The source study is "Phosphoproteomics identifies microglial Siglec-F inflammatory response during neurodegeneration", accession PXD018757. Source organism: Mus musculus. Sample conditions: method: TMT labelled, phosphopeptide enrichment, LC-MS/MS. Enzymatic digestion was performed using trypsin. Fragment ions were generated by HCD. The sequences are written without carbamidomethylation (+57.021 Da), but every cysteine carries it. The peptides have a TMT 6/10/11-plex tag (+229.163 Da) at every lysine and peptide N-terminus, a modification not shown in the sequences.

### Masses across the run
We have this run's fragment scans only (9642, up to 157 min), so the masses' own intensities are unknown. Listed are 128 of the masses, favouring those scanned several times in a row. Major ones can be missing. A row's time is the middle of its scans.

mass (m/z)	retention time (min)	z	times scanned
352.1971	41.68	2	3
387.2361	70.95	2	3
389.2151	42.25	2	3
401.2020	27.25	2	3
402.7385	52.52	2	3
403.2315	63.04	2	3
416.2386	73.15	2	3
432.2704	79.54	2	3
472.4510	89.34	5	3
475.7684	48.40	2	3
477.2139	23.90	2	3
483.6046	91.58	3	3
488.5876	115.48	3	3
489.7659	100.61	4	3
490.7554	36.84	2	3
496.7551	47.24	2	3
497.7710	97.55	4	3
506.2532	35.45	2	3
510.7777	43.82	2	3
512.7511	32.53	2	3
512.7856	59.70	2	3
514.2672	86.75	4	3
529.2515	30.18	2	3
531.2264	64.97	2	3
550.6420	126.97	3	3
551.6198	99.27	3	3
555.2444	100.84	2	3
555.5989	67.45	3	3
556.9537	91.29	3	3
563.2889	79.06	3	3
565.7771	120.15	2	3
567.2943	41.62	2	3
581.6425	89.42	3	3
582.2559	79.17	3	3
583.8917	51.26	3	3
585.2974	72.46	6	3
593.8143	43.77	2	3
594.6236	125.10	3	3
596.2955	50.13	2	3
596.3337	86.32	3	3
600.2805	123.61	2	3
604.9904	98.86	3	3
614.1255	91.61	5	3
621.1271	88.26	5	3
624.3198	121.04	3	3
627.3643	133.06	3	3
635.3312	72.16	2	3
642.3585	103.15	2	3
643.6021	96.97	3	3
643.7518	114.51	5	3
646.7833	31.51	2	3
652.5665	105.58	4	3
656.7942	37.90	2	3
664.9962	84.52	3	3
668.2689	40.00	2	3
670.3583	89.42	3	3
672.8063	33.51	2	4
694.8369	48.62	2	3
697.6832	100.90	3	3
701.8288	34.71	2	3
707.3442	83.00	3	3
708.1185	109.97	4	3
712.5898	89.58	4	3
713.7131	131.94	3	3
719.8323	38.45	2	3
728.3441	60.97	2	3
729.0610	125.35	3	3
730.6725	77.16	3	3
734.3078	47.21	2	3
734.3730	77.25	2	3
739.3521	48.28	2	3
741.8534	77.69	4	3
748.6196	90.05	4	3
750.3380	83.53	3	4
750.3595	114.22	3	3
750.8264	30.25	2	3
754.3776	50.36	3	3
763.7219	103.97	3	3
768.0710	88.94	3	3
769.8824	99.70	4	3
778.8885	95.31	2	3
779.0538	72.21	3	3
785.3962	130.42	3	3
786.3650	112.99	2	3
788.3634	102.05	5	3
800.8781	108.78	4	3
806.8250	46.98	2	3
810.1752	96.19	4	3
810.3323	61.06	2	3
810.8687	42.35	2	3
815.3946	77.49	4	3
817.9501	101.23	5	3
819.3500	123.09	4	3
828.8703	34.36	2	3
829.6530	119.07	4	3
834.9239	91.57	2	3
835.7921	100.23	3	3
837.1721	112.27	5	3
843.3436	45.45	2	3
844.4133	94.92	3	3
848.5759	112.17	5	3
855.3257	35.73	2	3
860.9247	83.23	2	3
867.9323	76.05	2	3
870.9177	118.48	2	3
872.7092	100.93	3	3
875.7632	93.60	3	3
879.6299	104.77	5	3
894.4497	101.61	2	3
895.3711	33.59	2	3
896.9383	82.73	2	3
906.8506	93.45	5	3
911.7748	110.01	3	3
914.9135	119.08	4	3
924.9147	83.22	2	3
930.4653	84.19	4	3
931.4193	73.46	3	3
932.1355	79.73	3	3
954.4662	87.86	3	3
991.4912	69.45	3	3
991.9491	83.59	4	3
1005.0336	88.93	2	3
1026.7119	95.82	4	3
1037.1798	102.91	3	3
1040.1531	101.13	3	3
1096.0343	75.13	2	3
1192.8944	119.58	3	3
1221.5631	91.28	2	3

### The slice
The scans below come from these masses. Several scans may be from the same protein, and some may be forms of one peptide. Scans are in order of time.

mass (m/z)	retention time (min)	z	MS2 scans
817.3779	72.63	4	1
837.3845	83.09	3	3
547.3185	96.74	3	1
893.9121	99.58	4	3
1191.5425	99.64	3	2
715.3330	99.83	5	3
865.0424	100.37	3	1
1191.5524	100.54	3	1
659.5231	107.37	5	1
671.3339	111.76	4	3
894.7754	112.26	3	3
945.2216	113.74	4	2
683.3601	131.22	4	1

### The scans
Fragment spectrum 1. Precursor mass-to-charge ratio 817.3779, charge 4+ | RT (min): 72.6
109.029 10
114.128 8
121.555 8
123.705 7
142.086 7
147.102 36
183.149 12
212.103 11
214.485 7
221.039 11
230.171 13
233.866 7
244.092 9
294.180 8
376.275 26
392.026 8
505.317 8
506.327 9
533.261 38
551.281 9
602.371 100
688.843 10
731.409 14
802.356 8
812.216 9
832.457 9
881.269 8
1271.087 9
Peak assignments: y1 = 376.275, y2 = 505.317, y3 = 602.371, y4 = 731.409, y5 = 832.457, b8-H3PO4 2+ = 533.261, internal-PN = 212.103, internal-NE = 244.092, whole tag = 230.171
Peptide matches: {"ITNHEDGS[+79.9663]PVNEPNETT[+79.9663]PLTEPEK": "60%", "ITNHEDGS[+79.9663]PVNEPNET[+79.9663]TPLTEPEK": "15%", "IT[+79.9663]NHEDGSPVNEPNETT[+79.9663]PLTEPEK": "10%"}
The site of the modification is ambiguous.
Source protein: Neural cell adhesion molecule 2 (Ncam2, O35136)

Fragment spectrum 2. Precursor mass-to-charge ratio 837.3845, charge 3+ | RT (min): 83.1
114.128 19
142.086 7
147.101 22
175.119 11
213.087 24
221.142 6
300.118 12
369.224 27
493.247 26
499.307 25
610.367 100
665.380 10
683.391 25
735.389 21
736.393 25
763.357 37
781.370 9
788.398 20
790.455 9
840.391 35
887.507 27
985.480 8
Peak assignments: y1 = 175.119, y5 = 610.367, y8 = 985.480, y8 2+ = 493.247, b5 = 781.370, y7-H3PO4 = 790.455, y8-H3PO4 = 887.507, b3-H3PO4 = 499.307, b5-H3PO4 = 683.391, b5-H2O = 763.357, internal-PD = 213.087, internal-SPD = 300.118
Peptide matches: {"SLS[+79.9663]PSPDSSTAADPPT[+79.9663]PPQLR": "80%", "S[+79.9663]LSPSPDSSTAADPPT[+79.9663]PPQLR": "10%"}
The site of the modification is ambiguous.
Source protein: Pleckstrin homology domain containing, family A member 5 (Plekha5, E9Q6H8)

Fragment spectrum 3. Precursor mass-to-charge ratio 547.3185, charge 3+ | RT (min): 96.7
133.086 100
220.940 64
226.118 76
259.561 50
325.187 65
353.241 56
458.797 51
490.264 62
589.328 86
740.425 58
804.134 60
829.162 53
Peak assignments: nothing assigned
Peptide matches: not identified

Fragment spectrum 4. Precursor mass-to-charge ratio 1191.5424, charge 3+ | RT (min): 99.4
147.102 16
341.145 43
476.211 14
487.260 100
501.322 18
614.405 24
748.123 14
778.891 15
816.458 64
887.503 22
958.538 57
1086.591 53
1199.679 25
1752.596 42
Peak assignments: y5 = 487.260, b3 = 501.322, b4 = 614.405, b6 = 816.458, b7 = 887.503, b8 = 958.538, b9 = 1086.591, b10 = 1199.679, internal-PQD = 341.145
Peptide matches: {"TVAISDAAQLPQDYCTT[+79.9663]PGGTLFSTT[+79.9663]PGGTR": "20%", "TVAISDAAQLPQDYCTTPGGTLFS[+79.9663]TT[+79.9663]PGGTR": "10%", "TVAISDAAQLPQDYCTT[+79.9663]PGGTLFS[+79.9663]TTPGGTR": "5%", "TVAISDAAQLPQDYCTTPGGT[+79.9663]LFSTT[+79.9663]PGGTR": "5%"}
The site of the modification is ambiguous.
Source protein: Eukaryotic translation initiation factor 4E-binding protein 2 (Eif4ebp2, P70445), if the peptide is right

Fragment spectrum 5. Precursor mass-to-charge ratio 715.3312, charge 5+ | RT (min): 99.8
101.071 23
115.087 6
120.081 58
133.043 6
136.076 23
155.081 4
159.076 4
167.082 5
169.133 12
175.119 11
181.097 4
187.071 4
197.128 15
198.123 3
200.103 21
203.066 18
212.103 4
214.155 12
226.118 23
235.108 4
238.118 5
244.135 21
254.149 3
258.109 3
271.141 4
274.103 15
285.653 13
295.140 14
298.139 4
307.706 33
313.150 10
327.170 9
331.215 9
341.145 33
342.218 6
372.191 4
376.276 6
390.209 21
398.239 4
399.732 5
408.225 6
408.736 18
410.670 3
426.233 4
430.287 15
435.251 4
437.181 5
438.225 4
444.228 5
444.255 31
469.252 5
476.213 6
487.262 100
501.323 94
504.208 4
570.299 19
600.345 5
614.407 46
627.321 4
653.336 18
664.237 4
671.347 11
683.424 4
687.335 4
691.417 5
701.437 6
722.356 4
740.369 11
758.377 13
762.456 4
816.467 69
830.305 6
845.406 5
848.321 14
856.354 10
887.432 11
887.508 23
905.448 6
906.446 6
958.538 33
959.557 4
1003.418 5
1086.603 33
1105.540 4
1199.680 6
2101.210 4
Peak assignments: y1 = 175.119, y4 = 390.209, y5 = 487.262, y5 2+ = 244.135, y8 = 856.354, y9 = 1003.418, b1 = 331.215, b2 = 430.287, b3 = 501.323, b4 = 614.407, b5 = 701.437, b6 = 816.467, b7 = 887.508, b8 = 958.538, b9 = 1086.603, b10 = 1199.680, y5-H2O = 469.252, y6-H3PO4 = 570.299, y6-H3PO4 2+ = 285.653, y7-H3PO4 = 671.347, y8-H3PO4 = 758.377, y9-H3PO4 = 905.448, b5-H2O = 683.424, internal-PG = 155.081, internal-GT = 159.076, internal-DA = 187.071, internal-PQ-CO = 198.123, internal-AQ = 200.103, internal-SD = 203.066, internal-PGG = 212.103, internal-PQ = 226.118, internal-FS = 235.108, internal-DAA = 258.109, internal-AAQ = 271.141, internal-SDA = 274.103, internal-PGGT = 313.150, internal-PQD = 341.145, internal-PGGTL = 426.233, internal-PQDY = 504.208, internal-PQDYC = 664.237, imm. Q = 101.071, imm. F = 120.081, imm. C(cam) = 133.043, imm. Y = 136.076, y9-H3PO4 13C = 906.446
Peptide matches: {"TVAISDAAQLPQDYCTT[+79.9663]PGGTLFSTT[+79.9663]PGGTR": "65%", "TVAISDAAQLPQDYCTTPGGT[+79.9663]LFSTT[+79.9663]PGGTR": "15%", "TVAISDAAQLPQDYCT[+79.9663]TPGGTLFSTT[+79.9663]PGGTR": "15%", "TVAISDAAQLPQDY[+79.9663]CTTPGGTLFSTT[+79.9663]PGGTR": "5%"}
The site of the modification is ambiguous.
Source protein: Eukaryotic translation initiation factor 4E-binding protein 2 (Eif4ebp2, P70445)

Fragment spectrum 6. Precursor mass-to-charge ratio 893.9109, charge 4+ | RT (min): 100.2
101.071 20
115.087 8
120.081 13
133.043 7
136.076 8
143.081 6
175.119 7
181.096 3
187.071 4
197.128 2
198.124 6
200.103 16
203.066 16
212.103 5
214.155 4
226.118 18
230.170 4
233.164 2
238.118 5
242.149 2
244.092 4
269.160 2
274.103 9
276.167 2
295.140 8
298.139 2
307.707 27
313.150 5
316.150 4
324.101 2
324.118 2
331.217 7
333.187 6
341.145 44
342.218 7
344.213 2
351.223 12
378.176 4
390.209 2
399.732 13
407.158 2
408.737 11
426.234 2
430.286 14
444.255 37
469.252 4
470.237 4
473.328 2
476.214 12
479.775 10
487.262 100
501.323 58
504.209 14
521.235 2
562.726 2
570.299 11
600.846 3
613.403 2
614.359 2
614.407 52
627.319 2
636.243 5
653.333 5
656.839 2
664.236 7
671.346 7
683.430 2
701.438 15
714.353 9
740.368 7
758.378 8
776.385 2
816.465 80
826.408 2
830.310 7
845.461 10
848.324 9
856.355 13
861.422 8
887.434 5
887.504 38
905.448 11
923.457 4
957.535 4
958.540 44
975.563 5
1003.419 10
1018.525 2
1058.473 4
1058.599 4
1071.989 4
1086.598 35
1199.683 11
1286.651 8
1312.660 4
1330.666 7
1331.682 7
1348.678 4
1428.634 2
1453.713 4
Peak assignments: y1 = 175.119, y2 = 276.167, y3 = 333.187, y4 = 390.209, y5 = 487.262, y8 = 856.355, y9 = 1003.419, b1 = 331.217, b2 = 430.286, b3 = 501.323, b4 = 614.407, b5 = 701.438, b6 = 816.465, b7 = 887.504, b8 = 958.540, b9 = 1086.598, b10 = 1199.683, y5-H2O = 469.252, y5-NH3 = 470.237, y6-H3PO4 = 570.299, y7-H3PO4 = 671.346, y8-H3PO4 = 758.378, y9-H3PO4 = 905.448, y10-H3PO4 = 1018.525, y14-H3PO4 = 1330.666, b5-H2O = 683.430, a3 = 473.328, a9 = 1058.599, internal-AA-CO = 115.087, internal-AA = 143.081, internal-DA = 187.071, internal-PQ-CO = 198.124, internal-AQ = 200.103, internal-SD = 203.066, internal-PGG = 212.103, internal-QL-CO = 214.155, internal-PQ = 226.118, internal-QL = 242.149, internal-QD = 244.092, internal-SDA = 274.103, internal-ISD-H2O = 298.139, internal-PGGT = 313.150, internal-ISD = 316.150, internal-YC = 324.101, internal-PQD = 341.145, internal-QDY = 407.158, internal-PGGTL = 426.234, internal-PQDY = 504.209, internal-PQDYC = 664.236, imm. Q = 101.071, imm. F = 120.081, imm. C(cam) = 133.043, imm. Y = 136.076, whole tag = 230.170
Peptide matches: {"TVAISDAAQLPQDYCTT[+79.9663]PGGTLFSTT[+79.9663]PGGTR": "65%", "TVAISDAAQLPQDYCT[+79.9663]TPGGTLFSTT[+79.9663]PGGTR": "15%", "TVAISDAAQLPQDY[+79.9663]CTTPGGTLFSTT[+79.9663]PGGTR": "10%"}
The site of the modification is ambiguous.
Source protein: Eukaryotic translation initiation factor 4E-binding protein 2 (Eif4ebp2, P70445)

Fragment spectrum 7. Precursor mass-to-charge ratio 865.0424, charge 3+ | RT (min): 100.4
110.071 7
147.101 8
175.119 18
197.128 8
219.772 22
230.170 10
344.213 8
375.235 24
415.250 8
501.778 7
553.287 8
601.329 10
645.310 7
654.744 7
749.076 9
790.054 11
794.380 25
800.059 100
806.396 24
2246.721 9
Peak assignments: y1 = 175.119, y3 = 375.235, b1 = 344.213, b2 = 415.250, b3 = 601.329, whole tag = 230.170
Peptide matches: {"NAWLS[+79.9663]PNDS[+79.9663]DRELESDLSR": "45%", "NAWLS[+79.9663]PNDSDRELES[+79.9663]DLSR": "35%", "NAWLSPNDS[+79.9663]DRELES[+79.9663]DLSR": "5%"}
The site of the modification is ambiguous.
Source protein: Protein unc-13 homolog C (Unc13c, Q8K0T7)

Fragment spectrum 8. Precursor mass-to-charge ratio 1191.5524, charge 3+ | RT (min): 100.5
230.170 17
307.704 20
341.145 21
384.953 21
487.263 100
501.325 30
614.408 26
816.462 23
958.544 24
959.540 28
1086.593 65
Peak assignments: nothing assigned
Peptide matches: not identified

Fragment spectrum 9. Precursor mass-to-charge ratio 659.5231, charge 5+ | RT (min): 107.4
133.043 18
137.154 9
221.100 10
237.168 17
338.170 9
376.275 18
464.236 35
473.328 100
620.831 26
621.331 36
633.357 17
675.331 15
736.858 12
Peak assignments: y1 = 376.275, y2 = 473.328, y2 2+ = 237.168, y3 = 633.357, y9 2+ = 620.831, b2 = 464.236, b4 = 675.331, imm. C(cam) = 133.043, y9 2+ 13C = 621.331
Peptide matches: {"SM[+15.9949]PNLGDEMLS[+79.9663]PITLEPPQN[+0.9840]GLCPK": "85%"}
Source protein: Isoform 2 of Sorbin and SH3 domain-containing protein 2 (Sorbs2, Q3UTJ2-2) (or a close relative)

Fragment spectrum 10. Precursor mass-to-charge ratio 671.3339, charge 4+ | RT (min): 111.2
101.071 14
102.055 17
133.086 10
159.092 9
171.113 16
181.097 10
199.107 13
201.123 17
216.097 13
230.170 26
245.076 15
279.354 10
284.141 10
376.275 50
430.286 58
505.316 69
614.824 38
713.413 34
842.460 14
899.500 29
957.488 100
Peak assignments: y1 = 376.275, y2 = 505.316, b2 = 430.286, b4 = 713.413, b5 = 842.460, b6 = 957.488, y6-H3PO4 = 899.500, y9-H3PO4 2+ = 614.824, internal-PT-CO = 171.113, internal-PT-H2O = 181.097, internal-PT = 199.107, internal-LS = 201.123, internal-SQ = 216.097, internal-ED = 245.076, internal-PW = 284.141, imm. Q = 101.071, imm. E = 102.055, imm. W = 159.092, whole tag = 230.170
Peptide matches: {"LSPWEDLSQAPTMDS[+79.9663]PLEK": "85%"}
Source protein: Phospholipid phosphatase-related protein type 2 (Plppr2, Q8VCY8)

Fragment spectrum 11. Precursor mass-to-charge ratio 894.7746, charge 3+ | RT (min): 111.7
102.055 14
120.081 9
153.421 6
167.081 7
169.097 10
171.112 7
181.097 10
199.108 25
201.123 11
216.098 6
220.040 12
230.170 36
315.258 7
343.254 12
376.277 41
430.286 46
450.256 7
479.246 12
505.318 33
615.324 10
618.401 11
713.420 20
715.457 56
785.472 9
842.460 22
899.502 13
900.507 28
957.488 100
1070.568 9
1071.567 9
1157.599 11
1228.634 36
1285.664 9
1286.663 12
The same neutral mass as scan 10, at another charge and at about the same time. Recurring here: scan 10's b2, b4, b5, b6, y1 and y2.
Peak assignments: y1 = 376.277, y2 = 505.318, y3 = 618.401, y4 = 715.457, b1 = 343.254, b2 = 430.286, b4 = 713.420, b5 = 842.460, b6 = 957.488, b7 = 1070.568, b8 = 1157.599, b9 = 1285.664, y6-H3PO4 = 899.502, y6-H3PO4 2+ = 450.256, y9-H3PO4 = 1228.634, a1 = 315.258, internal-AP = 169.097, internal-PT-CO = 171.112, internal-PT-H2O = 181.097, internal-PT = 199.108, internal-LS = 201.123, internal-SQ = 216.098, imm. E = 102.055, whole tag = 230.170, b7 13C = 1071.567, b9 13C = 1286.663
Peptide matches: {"LSPWEDLSQAPTMDS[+79.9663]PLEK": "98%"}
Source protein: Phospholipid phosphatase-related protein type 2 (Plppr2, Q8VCY8)

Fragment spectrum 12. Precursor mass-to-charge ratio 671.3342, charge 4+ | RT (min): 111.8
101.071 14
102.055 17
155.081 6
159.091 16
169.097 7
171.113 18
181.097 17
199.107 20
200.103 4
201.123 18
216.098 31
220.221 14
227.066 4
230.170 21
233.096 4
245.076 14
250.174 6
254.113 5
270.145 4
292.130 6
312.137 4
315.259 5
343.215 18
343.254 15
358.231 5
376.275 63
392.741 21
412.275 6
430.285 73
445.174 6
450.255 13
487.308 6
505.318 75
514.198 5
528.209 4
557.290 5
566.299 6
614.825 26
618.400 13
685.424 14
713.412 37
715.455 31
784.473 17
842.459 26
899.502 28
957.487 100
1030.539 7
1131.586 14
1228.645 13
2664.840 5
Same precursor as scan 10. Shared peaks include that scan's b2, b4, b5, b6, y1 and y2.
Peak assignments: y1 = 376.275, y2 = 505.318, y3 = 618.400, y4 = 715.455, y4 2+ = 358.231, b1 = 343.254, b2 = 430.285, b4 = 713.412, b5 = 842.459, b6 = 957.487, y2-H2O = 487.308, y5-H3PO4 = 784.473, y5-H3PO4 2+ = 392.741, y6-H3PO4 = 899.502, y6-H3PO4 2+ = 450.255, y7-H3PO4 = 1030.539, y8-H3PO4 = 1131.586, y8-H3PO4 2+ = 566.299, y9-H3PO4 = 1228.645, y9-H3PO4 2+ = 614.825, b2-H2O = 412.275, a1 = 315.259, a4 = 685.424, internal-AP = 169.097, internal-PT-CO = 171.113, internal-PT-H2O = 181.097, internal-PT = 199.107, internal-QA = 200.103, internal-LS = 201.123, internal-SQ = 216.098, internal-ED-H2O = 227.066, internal-TM = 233.096, internal-ED = 245.076, internal-APT = 270.145, internal-PTMD = 445.174, internal-PWED = 528.209, imm. Q = 101.071, imm. E = 102.055, imm. W = 159.091, whole tag = 230.170
Peptide matches: {"LSPWEDLSQAPTMDS[+79.9663]PLEK": "99%"}
Source protein: Phospholipid phosphatase-related protein type 2 (Plppr2, Q8VCY8)

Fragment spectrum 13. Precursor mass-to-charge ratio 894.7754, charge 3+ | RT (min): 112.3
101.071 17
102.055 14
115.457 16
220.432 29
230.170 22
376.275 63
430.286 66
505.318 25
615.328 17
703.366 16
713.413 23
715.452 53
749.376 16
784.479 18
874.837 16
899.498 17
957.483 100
The same neutral mass as scan 10, in a different charge state. The peaks in common include that scan's b2, b4, b6, y1 and y2.
Peak assignments: y1 = 376.275, y2 = 505.318, y4 = 715.452, b2 = 430.286, b4 = 713.413, b6 = 957.483, y5-H3PO4 = 784.479, y6-H3PO4 = 899.498, imm. Q = 101.071, imm. E = 102.055, whole tag = 230.170
Peptide matches: {"LSPWEDLSQAPTMDS[+79.9663]PLEK": "90%"}
Source protein: Phospholipid phosphatase-related protein type 2 (Plppr2, Q8VCY8)

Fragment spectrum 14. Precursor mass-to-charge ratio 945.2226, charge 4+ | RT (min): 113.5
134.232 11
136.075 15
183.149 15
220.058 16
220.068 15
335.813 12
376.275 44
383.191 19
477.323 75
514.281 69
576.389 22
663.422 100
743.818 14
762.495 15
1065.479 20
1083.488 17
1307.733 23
Peak assignments: y1 = 376.275, y2 = 477.323, y3 = 576.389, y4 = 663.422, y5 = 762.495, y10 = 1307.733, b8 = 1083.488, b3-H3PO4 = 514.281, b8-H2O = 1065.479, internal-PLGD = 383.191, imm. Y = 136.075
Peptide matches: {"SNT[+79.9663]PTSSVPSAAVT[+79.9663]PLNESLQPLGDYVSVTK": "35%", "SNT[+79.9663]PTSSVPSAAVTPLNES[+79.9663]LQPLGDYVSVTK": "15%", "SNT[+79.9663]PTSSVPS[+79.9663]AAVTPLNESLQPLGDYVSVTK": "10%", "S[+79.9663]NTPTSSVPSAAVT[+79.9663]PLNESLQPLGDYVSVTK": "10%"}
The site of the modification is ambiguous.
Source protein: C-Jun-amino-terminal kinase-interacting protein 3 (Mapk8ip3, Q9ESN9), if the peptide is right

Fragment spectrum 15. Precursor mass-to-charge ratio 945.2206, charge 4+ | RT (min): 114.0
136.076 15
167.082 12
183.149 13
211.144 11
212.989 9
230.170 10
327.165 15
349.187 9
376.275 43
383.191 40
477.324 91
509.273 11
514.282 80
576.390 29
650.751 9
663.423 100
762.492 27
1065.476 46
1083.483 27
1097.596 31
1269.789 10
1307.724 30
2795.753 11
Peak assignments: y1 = 376.275, y2 = 477.324, y3 = 576.390, y4 = 663.423, y5 = 762.492, y8 = 1097.596, b8 = 1083.483, b3-H3PO4 = 514.282, b8-H2O = 1065.476, internal-PL-CO = 183.149, internal-PL = 211.144, internal-PSAA = 327.165, internal-PLGD = 383.191, imm. Y = 136.076, whole tag = 230.170
Peptide matches: {"SNT[+79.9663]PTSSVPSAAVT[+79.9663]PLNESLQPLGDYVSVTK": "30%", "SNT[+79.9663]PTSSVPSAAVTPLNES[+79.9663]LQPLGDYVSVTK": "10%", "SNT[+79.9663]PTSS[+79.9663]VPSAAVTPLNESLQPLGDYVSVTK": "10%", "SNT[+79.9663]PTSSVPS[+79.9663]AAVTPLNESLQPLGDYVSVTK": "10%"}
The site of the modification is ambiguous.
Source protein: C-Jun-amino-terminal kinase-interacting protein 3 (Mapk8ip3, Q9ESN9), if the peptide is right

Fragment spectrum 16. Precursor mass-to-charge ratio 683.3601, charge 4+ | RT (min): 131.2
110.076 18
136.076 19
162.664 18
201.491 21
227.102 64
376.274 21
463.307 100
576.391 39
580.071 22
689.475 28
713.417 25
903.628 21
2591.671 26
Peak assignments: y1 = 376.274, y2 = 463.307, y3 = 576.391, y4 = 689.475, b4-H2O = 713.417, internal-PE = 227.102, imm. Y = 136.076
Peptide matches: {"TWTLCGT[+79.9663]PEYLAPEIILSK": "20%", "TWT[+79.9663]LCGTPEYLAPEIILSK": "20%", "T[+79.9663]WTLCGTPEYLAPEIILSK": "10%", "TWTLCGTPEY[+79.9663]LAPEIILSK": "10%"}
The site of the modification is ambiguous.
Source protein: cAMP-dependent protein kinase catalytic subunit alpha (Prkaca, P05132) (or a close relative), if the peptide is right

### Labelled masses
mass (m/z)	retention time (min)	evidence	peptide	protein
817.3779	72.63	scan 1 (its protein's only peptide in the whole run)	ITNHEDGS[+79.9663]PVNEPNETT[+79.9663]PLTEPEK (site uncertain)	Ncam2 (rests on one peptide)
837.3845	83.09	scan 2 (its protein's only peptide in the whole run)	SLS[+79.9663]PSPDSSTAADPPT[+79.9663]PPQLR (site uncertain)	Plekha5 (rests on one peptide)
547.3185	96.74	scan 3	unknown	-
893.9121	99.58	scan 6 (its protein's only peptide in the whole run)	TVAISDAAQLPQDYCTT[+79.9663]PGGTLFSTT[+79.9663]PGGTR (site uncertain)	Eif4ebp2 (rests on one peptide)
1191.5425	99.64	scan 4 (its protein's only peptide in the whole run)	TVAISDAAQLPQDYCTT[+79.9663]PGGTLFSTT[+79.9663]PGGTR (only a guess)	Eif4ebp2, if the peptide is right (rests on one peptide)
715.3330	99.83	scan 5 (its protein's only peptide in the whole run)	TVAISDAAQLPQDYCTT[+79.9663]PGGTLFSTT[+79.9663]PGGTR (site uncertain)	Eif4ebp2 (rests on one peptide)
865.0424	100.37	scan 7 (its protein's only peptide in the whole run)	NAWLS[+79.9663]PNDS[+79.9663]DRELESDLSR (site uncertain)	Unc13c (rests on one peptide)
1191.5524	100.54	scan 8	unknown	-
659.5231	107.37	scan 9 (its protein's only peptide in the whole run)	SM[+15.9949]PNLGDEMLS[+79.9663]PITLEPPQN[+0.9840]GLCPK	Sorbs2 (or a close relative) (rests on one peptide)
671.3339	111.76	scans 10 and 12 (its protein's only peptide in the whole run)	LSPWEDLSQAPTMDS[+79.9663]PLEK	Plppr2 (rests on one peptide)
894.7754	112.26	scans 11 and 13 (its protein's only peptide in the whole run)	LSPWEDLSQAPTMDS[+79.9663]PLEK	Plppr2 (rests on one peptide)
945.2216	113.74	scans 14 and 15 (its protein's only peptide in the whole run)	SNT[+79.9663]PTSSVPSAAVT[+79.9663]PLNESLQPLGDYVSVTK (only a guess)	Mapk8ip3, if the peptide is right (rests on one peptide)
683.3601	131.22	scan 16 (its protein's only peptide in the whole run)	TWTLCGT[+79.9663]PEYLAPEIILSK (only a guess)	Prkaca (or a close relative), if the peptide is right (rests on one peptide)